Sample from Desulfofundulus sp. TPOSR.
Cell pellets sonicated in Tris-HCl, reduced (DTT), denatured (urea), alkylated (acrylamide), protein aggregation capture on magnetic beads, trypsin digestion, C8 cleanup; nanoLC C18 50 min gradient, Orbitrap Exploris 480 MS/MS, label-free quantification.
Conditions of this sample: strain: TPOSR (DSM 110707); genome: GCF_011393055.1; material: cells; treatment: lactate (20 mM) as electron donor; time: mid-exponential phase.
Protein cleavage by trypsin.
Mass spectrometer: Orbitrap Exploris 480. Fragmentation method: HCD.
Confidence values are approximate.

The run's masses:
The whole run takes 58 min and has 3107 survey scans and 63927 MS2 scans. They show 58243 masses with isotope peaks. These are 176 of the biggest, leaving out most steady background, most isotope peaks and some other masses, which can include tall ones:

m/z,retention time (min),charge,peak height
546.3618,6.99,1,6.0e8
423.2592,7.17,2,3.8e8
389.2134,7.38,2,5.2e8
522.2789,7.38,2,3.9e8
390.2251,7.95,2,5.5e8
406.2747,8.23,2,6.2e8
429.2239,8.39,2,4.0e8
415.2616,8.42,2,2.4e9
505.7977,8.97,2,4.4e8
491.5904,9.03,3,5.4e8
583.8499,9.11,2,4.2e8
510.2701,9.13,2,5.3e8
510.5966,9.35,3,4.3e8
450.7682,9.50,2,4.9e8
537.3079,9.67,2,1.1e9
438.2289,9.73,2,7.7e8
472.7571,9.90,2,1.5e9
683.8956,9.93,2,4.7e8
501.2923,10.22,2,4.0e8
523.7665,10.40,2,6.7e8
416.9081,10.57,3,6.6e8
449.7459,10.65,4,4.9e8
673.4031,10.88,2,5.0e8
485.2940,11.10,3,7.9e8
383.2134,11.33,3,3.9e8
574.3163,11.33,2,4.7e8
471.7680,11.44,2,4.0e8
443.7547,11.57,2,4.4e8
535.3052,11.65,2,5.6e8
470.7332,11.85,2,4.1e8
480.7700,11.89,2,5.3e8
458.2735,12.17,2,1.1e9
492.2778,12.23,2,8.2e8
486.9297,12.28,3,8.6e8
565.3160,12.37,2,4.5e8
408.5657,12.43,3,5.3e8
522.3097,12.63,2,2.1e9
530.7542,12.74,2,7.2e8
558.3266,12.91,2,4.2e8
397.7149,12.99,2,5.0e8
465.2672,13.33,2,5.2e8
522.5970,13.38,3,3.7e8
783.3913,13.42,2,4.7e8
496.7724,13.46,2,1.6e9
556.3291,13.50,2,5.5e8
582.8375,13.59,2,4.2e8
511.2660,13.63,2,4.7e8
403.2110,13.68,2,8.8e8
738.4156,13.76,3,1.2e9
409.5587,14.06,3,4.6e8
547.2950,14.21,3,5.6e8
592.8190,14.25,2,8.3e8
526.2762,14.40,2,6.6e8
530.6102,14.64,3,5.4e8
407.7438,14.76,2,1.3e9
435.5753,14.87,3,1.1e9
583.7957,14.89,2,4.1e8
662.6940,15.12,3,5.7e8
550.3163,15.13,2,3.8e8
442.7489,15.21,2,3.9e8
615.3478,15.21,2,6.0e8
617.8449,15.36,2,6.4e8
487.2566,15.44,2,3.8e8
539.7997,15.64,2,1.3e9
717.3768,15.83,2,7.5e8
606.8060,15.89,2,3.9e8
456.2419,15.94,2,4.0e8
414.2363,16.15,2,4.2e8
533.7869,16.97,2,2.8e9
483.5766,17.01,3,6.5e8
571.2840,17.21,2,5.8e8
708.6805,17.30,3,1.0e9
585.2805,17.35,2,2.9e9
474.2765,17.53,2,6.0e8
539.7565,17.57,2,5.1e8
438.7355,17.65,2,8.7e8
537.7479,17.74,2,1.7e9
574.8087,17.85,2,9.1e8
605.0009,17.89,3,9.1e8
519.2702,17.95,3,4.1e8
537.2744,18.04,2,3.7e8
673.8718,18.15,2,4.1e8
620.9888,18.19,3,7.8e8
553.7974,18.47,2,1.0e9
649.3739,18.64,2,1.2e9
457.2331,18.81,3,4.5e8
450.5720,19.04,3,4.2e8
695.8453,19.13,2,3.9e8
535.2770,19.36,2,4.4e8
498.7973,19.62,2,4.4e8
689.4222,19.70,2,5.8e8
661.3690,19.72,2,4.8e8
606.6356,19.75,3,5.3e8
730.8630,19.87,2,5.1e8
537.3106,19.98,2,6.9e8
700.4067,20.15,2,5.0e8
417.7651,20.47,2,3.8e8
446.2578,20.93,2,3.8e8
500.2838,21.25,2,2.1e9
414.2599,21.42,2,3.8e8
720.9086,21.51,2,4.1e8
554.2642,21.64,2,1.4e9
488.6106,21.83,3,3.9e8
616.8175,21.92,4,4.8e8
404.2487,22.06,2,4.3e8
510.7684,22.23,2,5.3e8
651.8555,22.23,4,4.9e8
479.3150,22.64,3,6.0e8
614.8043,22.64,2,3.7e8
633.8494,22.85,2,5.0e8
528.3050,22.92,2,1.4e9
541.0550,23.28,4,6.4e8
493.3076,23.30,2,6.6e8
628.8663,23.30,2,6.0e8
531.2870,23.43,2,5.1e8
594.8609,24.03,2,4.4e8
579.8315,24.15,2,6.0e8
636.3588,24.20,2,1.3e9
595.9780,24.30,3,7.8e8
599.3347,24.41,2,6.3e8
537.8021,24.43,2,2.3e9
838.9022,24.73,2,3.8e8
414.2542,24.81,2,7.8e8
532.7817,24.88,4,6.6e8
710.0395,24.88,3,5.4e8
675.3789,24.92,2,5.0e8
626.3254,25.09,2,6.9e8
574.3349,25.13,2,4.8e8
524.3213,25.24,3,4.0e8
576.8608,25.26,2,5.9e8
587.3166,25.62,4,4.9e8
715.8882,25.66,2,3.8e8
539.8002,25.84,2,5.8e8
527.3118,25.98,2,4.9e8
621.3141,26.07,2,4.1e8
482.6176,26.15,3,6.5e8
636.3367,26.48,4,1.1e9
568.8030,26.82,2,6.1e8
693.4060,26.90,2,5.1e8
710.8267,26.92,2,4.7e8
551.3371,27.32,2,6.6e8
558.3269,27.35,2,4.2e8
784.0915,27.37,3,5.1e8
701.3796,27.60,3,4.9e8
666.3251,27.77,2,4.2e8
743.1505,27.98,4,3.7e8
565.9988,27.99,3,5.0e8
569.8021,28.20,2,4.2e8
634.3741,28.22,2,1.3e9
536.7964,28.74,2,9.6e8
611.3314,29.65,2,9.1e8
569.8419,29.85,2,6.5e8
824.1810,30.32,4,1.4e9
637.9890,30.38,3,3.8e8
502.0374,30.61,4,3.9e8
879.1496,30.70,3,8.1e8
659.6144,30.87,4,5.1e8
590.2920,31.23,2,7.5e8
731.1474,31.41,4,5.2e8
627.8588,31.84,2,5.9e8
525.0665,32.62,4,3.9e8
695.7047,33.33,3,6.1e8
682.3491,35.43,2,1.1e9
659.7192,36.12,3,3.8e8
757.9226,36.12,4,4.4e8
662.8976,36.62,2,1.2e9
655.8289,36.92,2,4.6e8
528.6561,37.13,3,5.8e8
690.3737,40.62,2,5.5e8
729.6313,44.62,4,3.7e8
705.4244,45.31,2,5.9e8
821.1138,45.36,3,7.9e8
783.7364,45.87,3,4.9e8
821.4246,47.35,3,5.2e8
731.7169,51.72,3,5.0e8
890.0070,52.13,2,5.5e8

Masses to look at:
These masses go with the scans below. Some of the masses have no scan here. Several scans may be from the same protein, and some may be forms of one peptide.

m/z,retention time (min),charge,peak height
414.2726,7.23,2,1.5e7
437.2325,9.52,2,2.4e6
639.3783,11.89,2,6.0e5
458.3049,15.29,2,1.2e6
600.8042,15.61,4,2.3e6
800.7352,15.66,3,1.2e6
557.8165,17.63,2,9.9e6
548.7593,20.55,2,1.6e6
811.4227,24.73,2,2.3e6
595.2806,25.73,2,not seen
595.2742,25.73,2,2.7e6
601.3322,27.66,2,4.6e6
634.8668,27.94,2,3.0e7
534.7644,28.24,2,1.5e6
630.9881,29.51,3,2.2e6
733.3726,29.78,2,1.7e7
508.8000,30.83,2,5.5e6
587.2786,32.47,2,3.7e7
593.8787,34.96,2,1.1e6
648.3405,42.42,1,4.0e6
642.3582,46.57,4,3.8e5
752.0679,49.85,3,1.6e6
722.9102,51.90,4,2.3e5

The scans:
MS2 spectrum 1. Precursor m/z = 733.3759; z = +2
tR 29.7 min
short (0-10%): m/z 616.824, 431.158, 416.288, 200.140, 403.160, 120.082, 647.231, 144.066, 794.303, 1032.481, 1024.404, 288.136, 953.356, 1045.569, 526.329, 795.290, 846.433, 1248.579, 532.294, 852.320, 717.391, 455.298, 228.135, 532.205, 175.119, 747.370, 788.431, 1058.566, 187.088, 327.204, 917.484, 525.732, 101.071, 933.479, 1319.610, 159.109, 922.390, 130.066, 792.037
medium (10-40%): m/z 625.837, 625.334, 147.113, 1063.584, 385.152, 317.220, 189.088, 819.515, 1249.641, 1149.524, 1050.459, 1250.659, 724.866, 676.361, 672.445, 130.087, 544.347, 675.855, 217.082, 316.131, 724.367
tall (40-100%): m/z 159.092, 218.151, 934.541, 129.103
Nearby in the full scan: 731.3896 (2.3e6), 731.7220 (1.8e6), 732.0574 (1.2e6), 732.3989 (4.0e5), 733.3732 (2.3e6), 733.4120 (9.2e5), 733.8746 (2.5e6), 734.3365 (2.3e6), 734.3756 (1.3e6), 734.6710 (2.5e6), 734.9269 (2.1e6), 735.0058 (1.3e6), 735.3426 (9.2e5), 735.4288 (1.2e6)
Interpretation: DTWEDFKQVVAK [99%]
Source protein: Type-4 uracil-DNA glycosylase (GFC01_14770, A0A6N7IVF1, Desulfofundulus thermobenzoicus)
Peak labels: 159.092 immonium W | 218.151 y2 | 934.541 y8 | 129.103 y1-H2O | 625.837 y10(2+)+i | 625.334 y10(2+) | 147.113 y1 | 1063.584 y9 | 385.152 b3-H2O | 317.220 y3 | 189.088 a2 | 819.515 y7 | 1149.524 b9 | 1050.459 b8 | 724.866 prec-NH3(2+) | 676.361 y11(2+)+i | 672.445 y6 | 130.087 y1-NH3 | 544.347 y5 | 675.855 y11(2+) | 217.082 b2 | 316.131 internal WE | 724.367 prec-H2O(2+) | 616.824 y10-NH3(2+) | 431.158 internal WED | 416.288 y4 | 200.140 y2-H2O | 403.160 b3 | 120.082 immonium F | 647.231 b5 | 794.303 b6 | 288.136 internal TW | 1045.569 y9-H2O | 1248.579 b10 | 532.294 y9(2+) | 455.298 internal KQVV | 228.135 internal QV | 532.205 b4 | 327.204 internal QVV | 525.732 b8(2+) | 101.071 immonium Q | 922.390 b7

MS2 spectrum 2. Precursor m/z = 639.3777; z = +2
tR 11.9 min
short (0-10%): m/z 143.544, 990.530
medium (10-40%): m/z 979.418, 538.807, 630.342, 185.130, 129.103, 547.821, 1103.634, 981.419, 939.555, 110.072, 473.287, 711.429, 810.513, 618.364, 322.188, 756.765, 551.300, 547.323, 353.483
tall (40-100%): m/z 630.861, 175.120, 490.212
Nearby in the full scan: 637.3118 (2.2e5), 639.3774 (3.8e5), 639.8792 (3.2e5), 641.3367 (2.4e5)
Interpretation: ALHEVVRGQIR [80%]
Source protein: DNA-directed RNA polymerase subunit omega (rpoZ, A0A1M6BQE5, Desulfofundulus thermosubterraneus), if the peptide is right
Peak labels: 630.861 prec-NH3(2+) | 175.120 y1 | 538.807 y9-NH3(2+) | 185.130 b2 | 1103.634 b10 | 939.555 y8-NH3 | 110.072 immonium H | 473.287 y4 | 711.429 y6-NH3 | 810.513 y7-NH3 | 322.188 b3 | 547.323 y9(2+) | 990.530 b9

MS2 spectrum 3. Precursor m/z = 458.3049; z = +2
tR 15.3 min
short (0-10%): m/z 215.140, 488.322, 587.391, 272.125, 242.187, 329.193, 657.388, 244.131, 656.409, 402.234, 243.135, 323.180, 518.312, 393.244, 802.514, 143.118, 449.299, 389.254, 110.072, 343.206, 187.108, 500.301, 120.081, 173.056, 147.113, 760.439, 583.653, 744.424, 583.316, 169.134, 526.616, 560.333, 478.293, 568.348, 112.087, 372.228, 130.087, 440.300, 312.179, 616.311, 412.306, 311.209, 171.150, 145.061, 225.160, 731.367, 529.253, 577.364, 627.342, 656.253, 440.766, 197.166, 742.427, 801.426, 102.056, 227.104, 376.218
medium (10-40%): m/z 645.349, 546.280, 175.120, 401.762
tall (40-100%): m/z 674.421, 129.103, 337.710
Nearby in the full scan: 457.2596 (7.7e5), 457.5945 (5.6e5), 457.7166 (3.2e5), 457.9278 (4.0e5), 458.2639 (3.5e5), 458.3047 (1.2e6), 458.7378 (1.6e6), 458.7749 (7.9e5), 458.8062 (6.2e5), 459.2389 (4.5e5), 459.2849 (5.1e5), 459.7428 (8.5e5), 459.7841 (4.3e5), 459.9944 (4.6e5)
Interpretation: LKSVVTLR [99%]
Source protein: Stage 0 sporulation protein A homolog (SAMN02745219_02036, A0A1M6HLG3, Desulfofundulus thermosubterraneus)
Peak labels: 674.421 y6 | 337.710 y6(2+) | 175.120 y1 | 401.762 y7(2+) | 215.140 internal TL | 488.322 y4 | 587.391 y5 | 242.187 b2 | 657.388 y6-NH3 | 656.409 y6-H2O | 393.244 y7-NH3(2+) | 802.514 y7 | 449.299 prec-H2O(2+) | 389.254 y3 | 187.108 internal SV | 112.087 immonium R-NH3 | 372.228 y3-NH3 | 311.209 b3-H2O | 225.160 b2-NH3

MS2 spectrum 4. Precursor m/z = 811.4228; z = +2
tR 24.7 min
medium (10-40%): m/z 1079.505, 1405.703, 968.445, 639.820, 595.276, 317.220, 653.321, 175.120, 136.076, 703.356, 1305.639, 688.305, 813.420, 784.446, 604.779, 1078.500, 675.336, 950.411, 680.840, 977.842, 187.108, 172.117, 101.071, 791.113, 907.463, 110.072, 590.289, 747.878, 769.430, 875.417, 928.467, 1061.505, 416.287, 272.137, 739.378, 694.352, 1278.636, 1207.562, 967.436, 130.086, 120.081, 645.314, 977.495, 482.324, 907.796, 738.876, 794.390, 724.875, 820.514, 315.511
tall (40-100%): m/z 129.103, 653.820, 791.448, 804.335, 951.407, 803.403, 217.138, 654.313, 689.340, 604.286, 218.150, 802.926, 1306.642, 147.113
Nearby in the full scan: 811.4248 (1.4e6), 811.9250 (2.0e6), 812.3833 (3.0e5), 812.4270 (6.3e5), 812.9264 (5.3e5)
Against scan 1, the neutral mass is about 156.09 Da heavier. Shared peaks include scan 1's y1, y2, y3 and y4. Moved by the same mass: scan 1's b4 to 688.305 (b5 here), b6 to 950.411 (b7 here), b7 to 1078.500 (b8 here), b9 to 1305.639 (b10 here).
Interpretation: RDTWEDFKQVVAK [99%]
Source protein: Type-4 uracil-DNA glycosylase (GFC01_14770, A0A6N7IVF1, Desulfofundulus thermobenzoicus)
Peak labels: 129.103 y1-H2O | 218.150 y2 | 147.113 y1 | 595.276 b9-NH3(2+) | 317.220 y3 | 653.321 b10(2+) | 1305.639 b10 | 688.305 b5 | 1078.500 b8 | 950.411 b7 | 101.071 immonium Q | 416.287 y4 | 272.137 b2 | 130.086 y1-NH3 | 120.081 immonium F

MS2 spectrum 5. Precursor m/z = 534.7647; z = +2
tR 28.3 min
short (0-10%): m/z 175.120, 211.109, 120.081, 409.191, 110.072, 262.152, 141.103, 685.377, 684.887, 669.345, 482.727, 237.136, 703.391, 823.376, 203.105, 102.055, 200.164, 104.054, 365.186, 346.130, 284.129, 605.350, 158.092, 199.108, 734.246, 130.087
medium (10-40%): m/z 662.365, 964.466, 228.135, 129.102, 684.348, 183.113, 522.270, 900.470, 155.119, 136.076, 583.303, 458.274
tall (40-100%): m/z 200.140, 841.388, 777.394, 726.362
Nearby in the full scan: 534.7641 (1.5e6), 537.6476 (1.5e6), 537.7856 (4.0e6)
Interpretation: NLDGFLM[Oxidation]SR [99%]
Source protein: Cobyrinate a,c-diamide synthase (cbiA, A0A1M6DAQ9, Desulfofundulus thermosubterraneus)
Peak labels: 200.140 a2 | 841.388 y7 | 777.394 y7-CH4SO | 726.362 y6 | 662.365 y6-CH4SO | 228.135 b2 | 522.270 y4 | 458.274 y4-CH4SO | 175.120 y1 | 211.109 b2-NH3 | 120.081 immonium F | 409.191 y3 | 262.152 y2 | 669.345 y5 | 823.376 y7-H2O | 104.054 immonium M | 158.092 y1-NH3

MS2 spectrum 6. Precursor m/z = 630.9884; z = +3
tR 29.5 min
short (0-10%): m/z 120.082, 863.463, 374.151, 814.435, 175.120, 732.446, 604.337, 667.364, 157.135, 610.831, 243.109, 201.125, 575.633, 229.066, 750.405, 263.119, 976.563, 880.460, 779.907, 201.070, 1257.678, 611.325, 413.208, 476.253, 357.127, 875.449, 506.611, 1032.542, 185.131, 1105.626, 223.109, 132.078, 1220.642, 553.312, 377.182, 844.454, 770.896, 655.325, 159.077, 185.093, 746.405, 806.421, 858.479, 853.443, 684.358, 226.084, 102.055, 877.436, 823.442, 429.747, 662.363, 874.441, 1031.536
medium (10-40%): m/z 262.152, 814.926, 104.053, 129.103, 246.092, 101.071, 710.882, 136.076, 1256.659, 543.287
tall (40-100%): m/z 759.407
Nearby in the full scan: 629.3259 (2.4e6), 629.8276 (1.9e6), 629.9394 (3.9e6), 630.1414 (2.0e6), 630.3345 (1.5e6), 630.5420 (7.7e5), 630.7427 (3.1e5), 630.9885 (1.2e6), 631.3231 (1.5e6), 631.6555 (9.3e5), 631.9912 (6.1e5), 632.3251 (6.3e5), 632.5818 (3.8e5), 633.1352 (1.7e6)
Interpretation: MNQPSLDELMKKVDSR [99%]
Source protein: DNA-directed RNA polymerase subunit omega (rpoZ, A0A1M6BQE5, Desulfofundulus thermosubterraneus)
Peak labels: 759.407 y13(2+) | 262.152 y2 | 814.926 y14-NH3(2+) | 104.053 immonium M | 246.092 b2 | 101.071 immonium Q | 710.882 y12(2+) | 374.151 b3 | 814.435 y14-H2O(2+) | 175.120 y1 | 732.446 y6 | 604.337 y5 | 667.364 y11(2+) | 610.831 y10(2+) | 243.109 internal NQ | 201.125 internal SL | 229.066 b2-NH3 | 750.405 y13-H2O(2+) | 976.563 y8 | 880.460 y15(2+) | 413.208 internal PSLD | 476.253 y4 | 357.127 b3-NH3 | 506.611 y13(3+) | 1105.626 y9 | 1220.642 y10 | 553.312 y9(2+) | 377.182 y3 | 185.093 internal PS | 102.055 immonium E | 823.442 y14(2+)

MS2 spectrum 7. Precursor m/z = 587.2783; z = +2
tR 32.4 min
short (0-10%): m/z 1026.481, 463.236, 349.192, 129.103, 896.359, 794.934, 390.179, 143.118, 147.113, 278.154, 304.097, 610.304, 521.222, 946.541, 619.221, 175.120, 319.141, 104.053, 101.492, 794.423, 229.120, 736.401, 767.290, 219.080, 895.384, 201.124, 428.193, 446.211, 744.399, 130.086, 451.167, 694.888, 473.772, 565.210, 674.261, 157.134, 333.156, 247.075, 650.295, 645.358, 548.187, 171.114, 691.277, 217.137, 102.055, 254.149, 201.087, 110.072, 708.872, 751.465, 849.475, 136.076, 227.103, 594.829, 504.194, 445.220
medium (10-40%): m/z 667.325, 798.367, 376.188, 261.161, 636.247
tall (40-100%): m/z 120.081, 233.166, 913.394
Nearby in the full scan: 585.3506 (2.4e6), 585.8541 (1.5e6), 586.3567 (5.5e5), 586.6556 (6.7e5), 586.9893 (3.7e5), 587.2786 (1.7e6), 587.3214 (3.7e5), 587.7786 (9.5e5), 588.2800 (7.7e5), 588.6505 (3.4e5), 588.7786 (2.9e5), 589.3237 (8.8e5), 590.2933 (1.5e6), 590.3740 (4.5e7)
Interpretation: FIDMGFNAMK [99%]
Source protein: Mandelate racemase/muconate lactonizing enzyme family protein (GFC01_00335, A0A6N7ILC9, Desulfofundulus thermobenzoicus)
Peak labels: 120.081 immonium F | 233.166 a2 | 913.394 y8 | 667.325 y6 | 798.367 y7 | 376.188 b3 | 261.161 b2 | 1026.481 y9 | 463.236 y4 | 349.192 y3 | 129.103 y1-H2O | 390.179 internal GFNA | 147.113 y1 | 278.154 y2 | 304.097 internal DMG | 610.304 y5 | 319.141 internal GFN | 104.053 immonium M | 229.120 internal ID | 219.080 internal DM-CO | 895.384 y8-H2O | 201.124 internal ID-CO | 446.211 y4-NH3 | 130.086 y1-NH3 | 451.167 internal DMGF | 333.156 internal FNA | 247.075 internal DM | 650.295 y6-NH3

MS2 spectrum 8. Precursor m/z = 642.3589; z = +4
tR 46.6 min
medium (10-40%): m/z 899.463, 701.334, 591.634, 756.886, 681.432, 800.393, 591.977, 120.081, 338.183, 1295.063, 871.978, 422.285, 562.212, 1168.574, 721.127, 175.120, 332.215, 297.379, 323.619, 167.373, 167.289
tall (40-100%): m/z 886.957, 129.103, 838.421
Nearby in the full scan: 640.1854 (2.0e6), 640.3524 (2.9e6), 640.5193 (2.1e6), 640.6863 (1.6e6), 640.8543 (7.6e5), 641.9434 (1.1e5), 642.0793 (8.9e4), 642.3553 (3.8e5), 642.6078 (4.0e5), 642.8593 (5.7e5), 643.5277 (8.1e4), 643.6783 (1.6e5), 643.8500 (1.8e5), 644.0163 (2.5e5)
Interpretation: AIKAPISLPYADDLAKVVFSEYR [90%]
Source protein: Mandelate racemase/muconate lactonizing enzyme family protein (GFC01_00335, A0A6N7ILC9, Desulfofundulus thermobenzoicus)
Peak labels: 886.957 y15(2+) | 838.421 y14(2+) | 899.463 y7 | 701.334 y5 | 591.634 y15(3+) | 756.886 y13(2+) | 681.432 b7 | 800.393 y6 | 120.081 immonium F | 338.183 y2 | 562.212 internal PYADD | 175.120 y1 | 332.215 b7-H2O(2+)

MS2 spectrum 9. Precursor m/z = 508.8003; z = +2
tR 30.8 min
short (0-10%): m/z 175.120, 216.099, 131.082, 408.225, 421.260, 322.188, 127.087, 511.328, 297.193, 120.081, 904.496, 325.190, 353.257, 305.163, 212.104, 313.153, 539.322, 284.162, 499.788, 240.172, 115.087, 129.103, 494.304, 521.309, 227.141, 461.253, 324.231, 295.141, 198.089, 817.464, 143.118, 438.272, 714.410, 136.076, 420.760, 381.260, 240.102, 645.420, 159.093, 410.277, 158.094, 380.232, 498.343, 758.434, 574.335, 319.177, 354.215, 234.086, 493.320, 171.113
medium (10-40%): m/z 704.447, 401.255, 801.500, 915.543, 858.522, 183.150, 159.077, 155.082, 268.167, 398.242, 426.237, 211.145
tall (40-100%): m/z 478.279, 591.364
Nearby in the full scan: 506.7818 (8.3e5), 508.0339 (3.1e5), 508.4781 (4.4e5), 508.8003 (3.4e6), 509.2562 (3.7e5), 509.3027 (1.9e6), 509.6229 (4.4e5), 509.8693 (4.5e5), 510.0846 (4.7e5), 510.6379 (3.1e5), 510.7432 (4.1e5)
Interpretation: TGGPLIGVFR [99%]
Source protein: Cobyrinate a,c-diamide synthase (cbiA, A0A1M6DAQ9, Desulfofundulus thermosubterraneus)
Peak labels: 478.279 y4 | 591.364 y5 | 704.447 y6 | 401.255 y7(2+) | 801.500 y7 | 915.543 y9 | 858.522 y8 | 183.150 internal PL-CO | 159.077 b2 | 155.082 internal GP | 268.167 internal GPL | 398.242 a5 | 426.237 b5 | 211.145 internal PL | 175.120 y1 | 216.099 b3 | 131.082 a2 | 408.225 b5-H2O | 421.260 y3 | 322.188 y2 | 127.087 internal GP-CO | 511.328 a6 | 120.081 immonium F | 325.190 internal GGPL | 305.163 y2-NH3 | 212.104 internal GGP | 313.153 b4 | 539.322 b6 | 521.309 b6-H2O | 461.253 y4-NH3 | 324.231 internal PLI | 295.141 b4-H2O | 198.089 b3-H2O | 143.118 internal IG-CO | 158.094 y1-NH3 | 574.335 y5-NH3 | 171.113 internal IG

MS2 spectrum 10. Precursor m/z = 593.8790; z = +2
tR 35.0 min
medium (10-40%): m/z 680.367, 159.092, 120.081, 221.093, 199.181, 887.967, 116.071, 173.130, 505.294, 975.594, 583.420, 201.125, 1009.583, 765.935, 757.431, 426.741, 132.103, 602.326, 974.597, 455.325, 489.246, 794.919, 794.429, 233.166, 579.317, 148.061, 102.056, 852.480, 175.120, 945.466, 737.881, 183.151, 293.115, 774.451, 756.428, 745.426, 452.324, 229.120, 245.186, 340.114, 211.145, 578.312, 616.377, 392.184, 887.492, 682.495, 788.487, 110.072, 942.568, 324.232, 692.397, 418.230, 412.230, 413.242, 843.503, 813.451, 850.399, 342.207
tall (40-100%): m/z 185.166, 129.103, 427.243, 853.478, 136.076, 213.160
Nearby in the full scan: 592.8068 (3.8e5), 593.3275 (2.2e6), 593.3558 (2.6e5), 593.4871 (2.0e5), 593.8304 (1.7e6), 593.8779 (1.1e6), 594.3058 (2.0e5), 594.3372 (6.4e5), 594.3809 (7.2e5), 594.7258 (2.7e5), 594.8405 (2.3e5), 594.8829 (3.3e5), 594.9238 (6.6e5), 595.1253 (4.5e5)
Interpretation: IVEYVKPILI [99%]
Source protein: Mandelate racemase/muconate lactonizing enzyme family protein (GFC01_00335, A0A6N7ILC9, Desulfofundulus thermobenzoicus)
Peak labels: 185.166 a2 | 136.076 immonium Y | 213.160 b2 | 975.594 y8+i | 583.420 y5 | 132.103 y1 | 974.597 y8 | 455.325 y4 | 102.056 immonium E | 452.324 internal KPIL | 245.186 y2 | 392.184 internal VEY | 682.495 y6 | 942.568 b8 | 324.232 internal PIL | 342.207 b3

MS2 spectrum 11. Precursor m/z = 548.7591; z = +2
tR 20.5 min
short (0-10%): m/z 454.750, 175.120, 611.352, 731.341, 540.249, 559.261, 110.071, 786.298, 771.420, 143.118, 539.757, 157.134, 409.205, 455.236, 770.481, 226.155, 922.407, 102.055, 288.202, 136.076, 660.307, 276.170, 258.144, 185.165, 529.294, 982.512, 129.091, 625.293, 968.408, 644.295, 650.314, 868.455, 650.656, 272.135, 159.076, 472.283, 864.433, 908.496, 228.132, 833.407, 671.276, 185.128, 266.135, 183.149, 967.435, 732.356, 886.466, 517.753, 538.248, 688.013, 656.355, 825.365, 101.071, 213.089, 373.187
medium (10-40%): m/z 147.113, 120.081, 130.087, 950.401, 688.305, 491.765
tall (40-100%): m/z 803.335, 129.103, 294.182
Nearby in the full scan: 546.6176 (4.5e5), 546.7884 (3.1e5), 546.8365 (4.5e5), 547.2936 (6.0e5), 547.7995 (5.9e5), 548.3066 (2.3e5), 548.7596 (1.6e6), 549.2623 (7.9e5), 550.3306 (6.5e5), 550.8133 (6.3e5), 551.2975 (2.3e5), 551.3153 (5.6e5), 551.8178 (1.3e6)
Against scan 4, this peptide measures about 525.33 Da lighter. Recurring here: scan 4's b2, b5, b7 and y1.
Interpretation: RDTWEDFK [99%]
Source protein: Type-4 uracil-DNA glycosylase (GFC01_14770, A0A6N7IVF1, Desulfofundulus thermobenzoicus)
Peak labels: 803.335 b6 | 129.103 y1-H2O | 294.182 y2 | 147.113 y1 | 120.081 immonium F | 130.087 y1-NH3 | 950.401 b7 | 688.305 b5 | 540.249 prec-NH3(2+) | 559.261 b4 | 786.298 b6-NH3 | 539.757 prec-H2O(2+) | 409.205 y3 | 922.407 y7-H2O | 102.055 immonium E | 660.307 a5 | 276.170 y2-H2O | 272.135 b2 | 671.276 b5-NH3 | 538.248 y4 | 825.365 y6 | 373.187 b3

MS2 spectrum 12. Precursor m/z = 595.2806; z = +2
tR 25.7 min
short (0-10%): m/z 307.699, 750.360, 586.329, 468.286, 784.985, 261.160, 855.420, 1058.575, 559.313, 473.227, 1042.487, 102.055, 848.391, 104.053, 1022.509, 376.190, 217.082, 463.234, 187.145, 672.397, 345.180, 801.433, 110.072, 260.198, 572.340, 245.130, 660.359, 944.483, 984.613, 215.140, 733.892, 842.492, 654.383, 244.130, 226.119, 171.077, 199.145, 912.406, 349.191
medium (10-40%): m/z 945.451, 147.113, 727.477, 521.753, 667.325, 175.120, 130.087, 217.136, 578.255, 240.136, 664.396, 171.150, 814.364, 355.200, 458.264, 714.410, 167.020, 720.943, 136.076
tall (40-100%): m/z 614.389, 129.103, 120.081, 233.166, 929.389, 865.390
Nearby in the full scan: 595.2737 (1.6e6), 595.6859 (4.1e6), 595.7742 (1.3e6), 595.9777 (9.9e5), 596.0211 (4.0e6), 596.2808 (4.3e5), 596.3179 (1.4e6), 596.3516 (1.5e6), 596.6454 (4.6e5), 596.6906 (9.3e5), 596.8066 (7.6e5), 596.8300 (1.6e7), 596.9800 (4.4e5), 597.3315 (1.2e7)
Against scan 7, the neutral mass is about 16.00 Da heavier. Recurring here: scan 7's b2, b3, y1, y3, y4 and y6. Moved by the same mass: that scan's y7 to 814.364, y8 to 929.389, y9 to 1042.487.
Interpretation: FIDM[Oxidation]GFNAMK [90%]
Source protein: Mandelate racemase/muconate lactonizing enzyme family protein (GFC01_00335, A0A6N7ILC9, Desulfofundulus thermobenzoicus)
Peak labels: 129.103 y1-H2O | 120.081 immonium F | 233.166 a2 | 929.389 y8 | 865.390 y8-CH4SO | 147.113 y1 | 667.325 y6 | 130.087 y1-NH3 | 814.364 y7 | 750.360 y7-CH4SO | 261.160 b2 | 1042.487 y9 | 848.391 b8-CH4SO | 104.053 immonium M | 376.190 b3 | 463.234 y4 | 912.406 b8 | 349.191 y3

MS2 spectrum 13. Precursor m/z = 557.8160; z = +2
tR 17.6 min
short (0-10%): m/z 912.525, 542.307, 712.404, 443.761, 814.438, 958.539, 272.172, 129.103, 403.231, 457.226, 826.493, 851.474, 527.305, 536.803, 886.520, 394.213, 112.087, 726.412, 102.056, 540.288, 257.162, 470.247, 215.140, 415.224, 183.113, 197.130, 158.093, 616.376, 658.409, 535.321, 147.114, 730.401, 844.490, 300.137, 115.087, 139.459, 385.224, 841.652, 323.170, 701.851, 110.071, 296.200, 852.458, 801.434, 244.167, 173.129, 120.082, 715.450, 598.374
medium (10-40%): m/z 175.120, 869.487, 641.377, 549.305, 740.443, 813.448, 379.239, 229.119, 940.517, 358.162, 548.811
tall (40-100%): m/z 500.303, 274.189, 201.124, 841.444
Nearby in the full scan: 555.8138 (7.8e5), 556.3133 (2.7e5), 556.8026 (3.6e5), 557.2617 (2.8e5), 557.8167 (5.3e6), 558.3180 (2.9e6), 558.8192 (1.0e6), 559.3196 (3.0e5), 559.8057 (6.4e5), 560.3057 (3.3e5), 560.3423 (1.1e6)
Interpretation: DIEVVREVR [99%]
Source protein: Mandelate racemase/muconate lactonizing enzyme family protein (GFC01_00335, A0A6N7ILC9, Desulfofundulus thermobenzoicus)
Peak labels: 500.303 y8(2+) | 274.189 y2 | 201.124 a2 | 841.444 b7 | 175.120 y1 | 869.487 y7-NH3 | 641.377 y5-NH3 | 549.305 prec-NH3(2+) | 740.443 y6-NH3 | 813.448 a7 | 379.239 y6(2+) | 229.119 b2 | 940.517 b8 | 358.162 b3 | 548.811 prec-H2O(2+) | 542.307 y4-NH3 | 712.404 b6 | 443.761 y7(2+) | 403.231 y3 | 457.226 b4 | 886.520 y7 | 112.087 immonium R-NH3 | 102.056 immonium E | 257.162 y2-NH3 | 158.093 y1-NH3 | 658.409 y5 | 385.224 y3-H2O

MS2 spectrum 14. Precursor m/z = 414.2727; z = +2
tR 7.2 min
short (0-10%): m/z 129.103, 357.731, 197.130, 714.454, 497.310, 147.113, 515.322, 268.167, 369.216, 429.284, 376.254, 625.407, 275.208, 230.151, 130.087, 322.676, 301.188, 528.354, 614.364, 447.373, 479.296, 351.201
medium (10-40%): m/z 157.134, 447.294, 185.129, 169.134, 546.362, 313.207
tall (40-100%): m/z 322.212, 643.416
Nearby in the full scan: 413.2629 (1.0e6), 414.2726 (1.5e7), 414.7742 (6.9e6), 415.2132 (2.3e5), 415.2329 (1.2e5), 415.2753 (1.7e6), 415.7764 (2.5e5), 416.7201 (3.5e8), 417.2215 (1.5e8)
Interpretation: LAPVATKK [99%]
Source protein: Mandelate racemase/muconate lactonizing enzyme family protein (GFC01_00335, A0A6N7ILC9, Desulfofundulus thermobenzoicus)
Peak labels: 322.212 y6(2+) | 643.416 y6 | 157.134 a2 | 447.294 y4 | 185.129 b2 | 169.134 internal PV-CO | 546.362 y5 | 313.207 y6-H2O(2+) | 129.103 y1-H2O | 357.731 y7(2+) | 197.130 internal PV | 714.454 y7 | 497.310 internal PVATK | 147.113 y1 | 268.167 internal APV | 369.216 internal PVAT | 429.284 y4-H2O | 376.254 y3 | 625.407 y6-H2O | 275.208 y2 | 230.151 internal TK | 130.087 y1-NH3 | 301.188 internal ATK | 528.354 y5-H2O

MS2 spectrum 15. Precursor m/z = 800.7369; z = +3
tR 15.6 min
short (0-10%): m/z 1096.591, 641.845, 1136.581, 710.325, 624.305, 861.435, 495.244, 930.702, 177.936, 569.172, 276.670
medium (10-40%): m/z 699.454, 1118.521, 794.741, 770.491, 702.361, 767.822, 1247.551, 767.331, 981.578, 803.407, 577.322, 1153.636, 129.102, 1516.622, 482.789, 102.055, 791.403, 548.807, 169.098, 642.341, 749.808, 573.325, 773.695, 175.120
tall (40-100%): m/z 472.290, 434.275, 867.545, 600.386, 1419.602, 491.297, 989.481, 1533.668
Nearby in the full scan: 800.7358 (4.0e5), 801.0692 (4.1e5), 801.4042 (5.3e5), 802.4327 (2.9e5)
Interpretation: ARMLTETGEEEGDNPAVKPVTR [99%]
Source protein: DNA-directed RNA polymerase subunit omega (rpoZ, A0A1M6BQE5, Desulfofundulus thermosubterraneus)
Peak labels: 472.290 y4 | 434.275 y8(2+) | 867.545 y8 | 600.386 y5 | 1419.602 b13 | 491.297 y9(2+) | 989.481 b9 | 1533.668 b14 | 699.454 y6 | 1118.521 b10 | 794.741 prec-H2O(3+) | 770.491 y7 | 702.361 b6 | 1247.551 b11 | 767.331 b14(2+) | 981.578 y9 | 803.407 b7 | 577.322 y11(2+) | 1153.636 y11 | 1516.622 b14-NH3 | 482.789 y9-NH3(2+) | 102.055 immonium E | 548.807 y10(2+) | 169.098 internal PA | 642.341 y12(2+)+i | 573.325 b5 | 175.120 y1 | 641.845 y12(2+) | 495.244 b9(2+)

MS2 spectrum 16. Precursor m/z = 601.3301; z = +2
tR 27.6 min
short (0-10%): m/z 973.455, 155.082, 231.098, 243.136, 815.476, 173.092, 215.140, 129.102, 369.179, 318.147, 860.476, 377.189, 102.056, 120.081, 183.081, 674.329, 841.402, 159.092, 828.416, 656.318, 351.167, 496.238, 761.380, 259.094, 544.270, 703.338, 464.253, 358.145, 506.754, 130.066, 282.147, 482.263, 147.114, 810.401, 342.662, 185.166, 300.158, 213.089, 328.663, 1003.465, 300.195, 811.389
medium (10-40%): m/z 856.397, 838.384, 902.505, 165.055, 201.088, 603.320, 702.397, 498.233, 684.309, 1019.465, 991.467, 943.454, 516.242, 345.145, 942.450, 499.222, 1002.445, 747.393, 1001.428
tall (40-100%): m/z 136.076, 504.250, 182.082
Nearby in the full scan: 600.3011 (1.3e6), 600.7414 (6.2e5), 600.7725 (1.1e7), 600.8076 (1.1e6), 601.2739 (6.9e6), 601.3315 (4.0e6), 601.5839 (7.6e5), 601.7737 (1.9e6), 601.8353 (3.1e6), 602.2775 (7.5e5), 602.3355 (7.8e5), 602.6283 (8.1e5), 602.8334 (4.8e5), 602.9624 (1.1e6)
Interpretation: EAVSLVVPMEK [99%]
Source protein: Mandelate racemase/muconate lactonizing enzyme family protein (GFC01_00335, A0A6N7ILC9, Desulfofundulus thermobenzoicus)
Peak labels: 504.250 y4 | 902.505 y8 | 201.088 b2 | 603.320 y5 | 702.397 y6 | 815.476 y7 | 173.092 a2 | 129.102 y1-H2O | 369.179 b4-H2O | 102.056 a1 | 358.145 internal PME | 282.147 b3-H2O | 482.263 b5-H2O | 147.114 y1 | 300.158 b3 | 300.195 internal VSL

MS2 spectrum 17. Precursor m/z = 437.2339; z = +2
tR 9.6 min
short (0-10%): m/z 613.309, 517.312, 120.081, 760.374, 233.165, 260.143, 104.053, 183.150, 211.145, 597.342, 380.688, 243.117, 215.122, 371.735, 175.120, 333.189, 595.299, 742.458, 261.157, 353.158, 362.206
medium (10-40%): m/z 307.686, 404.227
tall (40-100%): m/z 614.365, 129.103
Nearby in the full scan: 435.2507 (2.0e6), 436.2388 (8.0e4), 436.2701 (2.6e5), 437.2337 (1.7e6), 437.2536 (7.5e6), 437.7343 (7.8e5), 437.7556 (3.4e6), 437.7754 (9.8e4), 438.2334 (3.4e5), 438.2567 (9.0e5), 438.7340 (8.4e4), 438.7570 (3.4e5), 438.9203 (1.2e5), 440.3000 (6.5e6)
Interpretation: LFGGHTNK [90%]
Source protein: Mandelate racemase/muconate lactonizing enzyme family protein (GFC01_00335, A0A6N7ILC9, Desulfofundulus thermobenzoicus)
Peak labels: 129.103 y1-H2O | 613.309 b6 | 120.081 immonium F | 760.374 y7 | 233.165 a2 | 380.688 y7(2+) | 595.299 b6-H2O | 261.157 b2 | 362.206 y3

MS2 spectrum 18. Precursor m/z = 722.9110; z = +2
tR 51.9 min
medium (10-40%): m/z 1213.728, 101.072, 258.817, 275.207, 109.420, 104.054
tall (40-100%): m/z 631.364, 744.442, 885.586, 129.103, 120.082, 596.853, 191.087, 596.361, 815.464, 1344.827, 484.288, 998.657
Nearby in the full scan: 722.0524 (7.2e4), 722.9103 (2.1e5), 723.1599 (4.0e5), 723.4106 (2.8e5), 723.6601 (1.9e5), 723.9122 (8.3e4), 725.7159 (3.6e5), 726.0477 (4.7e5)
Interpretation: no confident match

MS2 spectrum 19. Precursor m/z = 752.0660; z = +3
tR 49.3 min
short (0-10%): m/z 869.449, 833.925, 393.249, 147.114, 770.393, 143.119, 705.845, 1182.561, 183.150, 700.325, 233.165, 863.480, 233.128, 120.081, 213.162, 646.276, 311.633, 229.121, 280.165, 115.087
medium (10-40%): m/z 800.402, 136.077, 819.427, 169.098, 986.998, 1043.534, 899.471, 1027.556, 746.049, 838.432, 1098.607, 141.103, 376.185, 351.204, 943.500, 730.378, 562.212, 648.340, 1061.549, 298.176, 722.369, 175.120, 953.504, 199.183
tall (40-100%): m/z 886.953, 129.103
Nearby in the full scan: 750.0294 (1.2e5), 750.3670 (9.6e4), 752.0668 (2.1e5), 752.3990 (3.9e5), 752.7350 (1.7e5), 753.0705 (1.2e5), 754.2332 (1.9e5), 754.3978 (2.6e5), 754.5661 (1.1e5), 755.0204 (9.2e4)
Relative to scan 8, this peptide measures about 312.23 Da lighter. Recurring here: scan 8's y1, y6, y7, y14(2+) and y15(2+).
Interpretation: APISLPYADDLAKVVFSEYR [99%]
Source protein: Mandelate racemase/muconate lactonizing enzyme family protein (GFC01_00335, A0A6N7ILC9, Desulfofundulus thermobenzoicus)
Peak labels: 886.953 y15(2+) | 800.402 y6 | 136.077 immonium Y | 169.098 b2 | 986.998 y17(2+) | 1043.534 y18(2+) | 899.471 y7 | 1027.556 y8 | 746.049 prec-H2O(3+) | 838.432 y14(2+) | 1098.607 y9 | 141.103 a2 | 351.204 b4-H2O | 943.500 y16(2+) | 298.176 internal PIS | 175.120 y1 | 120.081 immonium F | 229.121 internal DL | 280.165 internal PIS-H2O

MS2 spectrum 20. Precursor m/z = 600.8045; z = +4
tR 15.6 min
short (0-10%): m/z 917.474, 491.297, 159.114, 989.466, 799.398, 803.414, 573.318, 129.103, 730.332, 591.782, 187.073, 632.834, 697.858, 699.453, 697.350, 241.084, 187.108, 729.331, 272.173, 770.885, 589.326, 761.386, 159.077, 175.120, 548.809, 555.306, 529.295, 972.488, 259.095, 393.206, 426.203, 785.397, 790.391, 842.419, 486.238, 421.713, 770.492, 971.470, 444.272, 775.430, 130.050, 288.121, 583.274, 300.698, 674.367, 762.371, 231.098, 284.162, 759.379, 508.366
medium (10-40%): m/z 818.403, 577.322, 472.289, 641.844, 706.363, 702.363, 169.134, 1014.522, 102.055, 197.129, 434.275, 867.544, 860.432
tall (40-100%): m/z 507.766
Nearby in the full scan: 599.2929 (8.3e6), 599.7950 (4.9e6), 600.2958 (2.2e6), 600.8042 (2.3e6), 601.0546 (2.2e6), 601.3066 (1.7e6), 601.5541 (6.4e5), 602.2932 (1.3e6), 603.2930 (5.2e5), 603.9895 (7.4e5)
The same neutral mass as scan 15, at another charge and at about the same time. Shared peaks include that scan's y6, y7, y8, y8(2+), y9(2+), y10(2+), y11(2+) and y12(2+).
Interpretation: ARMLTETGEEEGDNPAVKPVTR [99%]
Source protein: DNA-directed RNA polymerase subunit omega (rpoZ, A0A1M6BQE5, Desulfofundulus thermosubterraneus)
Peak labels: 577.322 y11(2+) | 472.289 y4 | 641.844 y12(2+) | 706.363 y13(2+) | 702.363 b6 | 169.134 internal PV-CO | 102.055 immonium E | 197.129 internal PV | 434.275 y8(2+) | 867.544 y8 | 860.432 b8 | 491.297 y9(2+) | 989.466 b9 | 799.398 y15(2+) | 803.414 b7 | 573.318 b5 | 187.073 internal GE | 632.834 y12-H2O(2+) | 697.858 y13-NH3(2+) | 699.453 y6 | 697.350 y13-H2O(2+) | 241.084 internal EE-H2O | 770.885 y14(2+) | 159.077 internal TG | 175.120 y1 | 548.809 y10(2+) | 555.306 b5-H2O | 259.095 internal EE | 393.206 b7-H2O(2+) | 785.397 b7-H2O | 790.391 y15-H2O(2+) | 842.419 b8-H2O | 486.238 b9-H2O(2+) | 421.713 b8-H2O(2+) | 770.492 y7 | 971.470 b9-H2O | 288.121 internal ETG | 300.698 y5(2+) | 674.367 a6 | 762.371 y14-NH3(2+) | 231.098 internal TE

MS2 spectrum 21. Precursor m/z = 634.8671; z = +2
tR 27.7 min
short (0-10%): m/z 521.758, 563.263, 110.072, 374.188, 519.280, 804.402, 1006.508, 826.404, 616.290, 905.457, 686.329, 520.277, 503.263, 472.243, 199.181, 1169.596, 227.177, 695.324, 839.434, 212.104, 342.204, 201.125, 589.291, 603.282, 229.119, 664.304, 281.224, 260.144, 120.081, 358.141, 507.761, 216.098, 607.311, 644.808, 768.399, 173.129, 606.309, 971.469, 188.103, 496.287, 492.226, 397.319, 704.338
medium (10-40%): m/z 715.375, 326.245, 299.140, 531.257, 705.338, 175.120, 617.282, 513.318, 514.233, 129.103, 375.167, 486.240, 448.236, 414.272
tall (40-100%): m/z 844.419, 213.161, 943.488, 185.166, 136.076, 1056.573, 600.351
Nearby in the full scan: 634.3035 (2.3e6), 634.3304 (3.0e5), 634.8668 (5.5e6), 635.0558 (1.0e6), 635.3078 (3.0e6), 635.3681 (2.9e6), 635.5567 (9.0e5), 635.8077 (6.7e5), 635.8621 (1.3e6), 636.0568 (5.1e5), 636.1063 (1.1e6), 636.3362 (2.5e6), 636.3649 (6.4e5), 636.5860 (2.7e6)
Interpretation: VLLVEDSPLQR [80%]; else VLIVEDSPLQR [15%]
Source protein: Stage 0 sporulation protein A homolog (SAMN02745219_02036, A0A1M6HLG3, Desulfofundulus thermosubterraneus)
Peak labels, assuming the first: 844.419 y7 | 213.161 b2 | 943.488 y8 | 185.166 a2 | 1056.573 y9 | 600.351 y5 | 715.375 y6 | 326.245 b3 | 175.120 y1 | 513.318 y4 | 826.404 y7-H2O | 520.277 y9-NH3(2+) | 472.243 y8(2+) | 199.181 internal LL-CO | 227.177 internal LL | 342.204 internal LVE | 201.125 internal VE-CO | 229.119 internal VE | 496.287 y4-NH3

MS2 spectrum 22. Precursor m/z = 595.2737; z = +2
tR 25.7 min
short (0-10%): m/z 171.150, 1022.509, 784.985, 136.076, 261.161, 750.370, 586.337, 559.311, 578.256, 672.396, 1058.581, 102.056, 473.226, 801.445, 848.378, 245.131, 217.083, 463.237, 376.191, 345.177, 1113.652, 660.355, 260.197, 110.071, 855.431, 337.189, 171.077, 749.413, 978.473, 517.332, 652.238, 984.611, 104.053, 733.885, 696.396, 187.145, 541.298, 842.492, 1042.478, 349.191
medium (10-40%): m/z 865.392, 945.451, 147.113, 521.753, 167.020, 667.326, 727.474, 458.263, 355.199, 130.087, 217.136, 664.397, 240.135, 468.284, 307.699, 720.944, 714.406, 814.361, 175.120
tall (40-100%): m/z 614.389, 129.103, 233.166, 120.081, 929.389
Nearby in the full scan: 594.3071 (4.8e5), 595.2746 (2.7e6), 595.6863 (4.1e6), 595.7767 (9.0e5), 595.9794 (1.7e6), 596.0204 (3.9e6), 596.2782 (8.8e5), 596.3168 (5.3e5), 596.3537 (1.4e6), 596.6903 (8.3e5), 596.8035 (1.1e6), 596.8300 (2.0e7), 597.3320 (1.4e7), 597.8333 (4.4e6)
The same precursor as scan 12 and at about the same time. The peaks in common include that scan's b3, y1, y3, y4, y6, y7, y8 and y9.
Interpretation: FIDM[Oxidation]GFNAMK [99%]
Source protein: Mandelate racemase/muconate lactonizing enzyme family protein (GFC01_00335, A0A6N7ILC9, Desulfofundulus thermobenzoicus)
Peak labels: 129.103 y1-H2O | 233.166 a2 | 120.081 immonium F | 929.389 y8 | 865.392 y8-CH4SO | 147.113 y1 | 667.326 y6 | 130.087 y1-NH3 | 814.361 y7 | 261.161 b2 | 463.237 y4 | 376.191 b3 | 978.473 y9-CH4SO | 104.053 immonium M | 1042.478 y9 | 349.191 y3

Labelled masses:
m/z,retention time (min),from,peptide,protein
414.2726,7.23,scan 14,LAPVATKK,Mandelate racemase/muconate lactonizing enzyme family protein (A0A6N7ILC9)
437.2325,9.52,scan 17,LFGGHTNK,Mandelate racemase/muconate lactonizing enzyme family protein (A0A6N7ILC9)
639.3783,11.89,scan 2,ALHEVVRGQIR (uncertain),"rpoZ, if the peptide is right"
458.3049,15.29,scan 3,LKSVVTLR,Stage 0 sporulation protein A homolog (A0A1M6HLG3)
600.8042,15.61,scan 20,ARMLTETGEEEGDNPAVKPVTR,rpoZ
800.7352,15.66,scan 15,ARMLTETGEEEGDNPAVKPVTR,rpoZ
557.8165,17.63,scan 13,DIEVVREVR,Mandelate racemase/muconate lactonizing enzyme family protein (A0A6N7ILC9)
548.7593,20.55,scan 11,RDTWEDFK,Type-4 uracil-DNA glycosylase (A0A6N7IVF1)
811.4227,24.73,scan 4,RDTWEDFKQVVAK,Type-4 uracil-DNA glycosylase (A0A6N7IVF1)
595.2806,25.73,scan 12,FIDM[Oxidation]GFNAMK,Mandelate racemase/muconate lactonizing enzyme family protein (A0A6N7ILC9)
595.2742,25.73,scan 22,FIDM[Oxidation]GFNAMK,Mandelate racemase/muconate lactonizing enzyme family protein (A0A6N7ILC9)
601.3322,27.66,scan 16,EAVSLVVPMEK,Mandelate racemase/muconate lactonizing enzyme family protein (A0A6N7ILC9)
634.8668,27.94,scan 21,VLLVEDSPLQR (I or L uncertain),Stage 0 sporulation protein A homolog (A0A1M6HLG3)
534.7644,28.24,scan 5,NLDGFLM[Oxidation]SR,cbiA
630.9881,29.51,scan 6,MNQPSLDELMKKVDSR,rpoZ
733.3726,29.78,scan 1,DTWEDFKQVVAK,Type-4 uracil-DNA glycosylase (A0A6N7IVF1)
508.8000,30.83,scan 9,TGGPLIGVFR,cbiA
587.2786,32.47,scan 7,FIDMGFNAMK,Mandelate racemase/muconate lactonizing enzyme family protein (A0A6N7ILC9)
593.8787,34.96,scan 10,IVEYVKPILI,Mandelate racemase/muconate lactonizing enzyme family protein (A0A6N7ILC9)
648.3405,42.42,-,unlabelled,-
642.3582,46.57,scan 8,AIKAPISLPYADDLAKVVFSEYR,Mandelate racemase/muconate lactonizing enzyme family protein (A0A6N7ILC9)
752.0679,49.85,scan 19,APISLPYADDLAKVVFSEYR,Mandelate racemase/muconate lactonizing enzyme family protein (A0A6N7ILC9)
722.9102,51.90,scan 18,unlabelled,-

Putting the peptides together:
- Scans 1, 4 and 11: 3 peptides of Type-4 uracil-DNA glycosylase (GFC01_14770, A0A6N7IVF1, Desulfofundulus thermobenzoicus). These scans cover residues 186-198 of its 212 residues.
- Scans 3 and 21: 2 peptides of Stage 0 sporulation protein A homolog (SAMN02745219_02036, A0A1M6HLG3, Desulfofundulus thermosubterraneus). These scans cover residues 117-124 and 143-153 of its 438 residues.
- Scans 5 and 9: 2 peptides of Cobyrinate a,c-diamide synthase (cbiA, A0A1M6DAQ9, Desulfofundulus thermosubterraneus). These scans cover residues 64-72 and 252-261 of its 469 residues.
- Scans 6, 15 and 20: 2 peptides of DNA-directed RNA polymerase subunit omega (rpoZ, A0A1M6BQE5, Desulfofundulus thermosubterraneus). These scans cover residues 1-16 and 27-48 of its 68 residues. Scan 2 may belong here too.
- Scans 7, 8, 10, 12, 13, 14, 16, 17, 19 and 22: 8 peptides of Mandelate racemase/muconate lactonizing enzyme family protein (GFC01_00335, A0A6N7ILC9, Desulfofundulus thermobenzoicus). These scans cover residues 7-40, 62-79, 133-140, 164-173 and 186-194 of its 388 residues.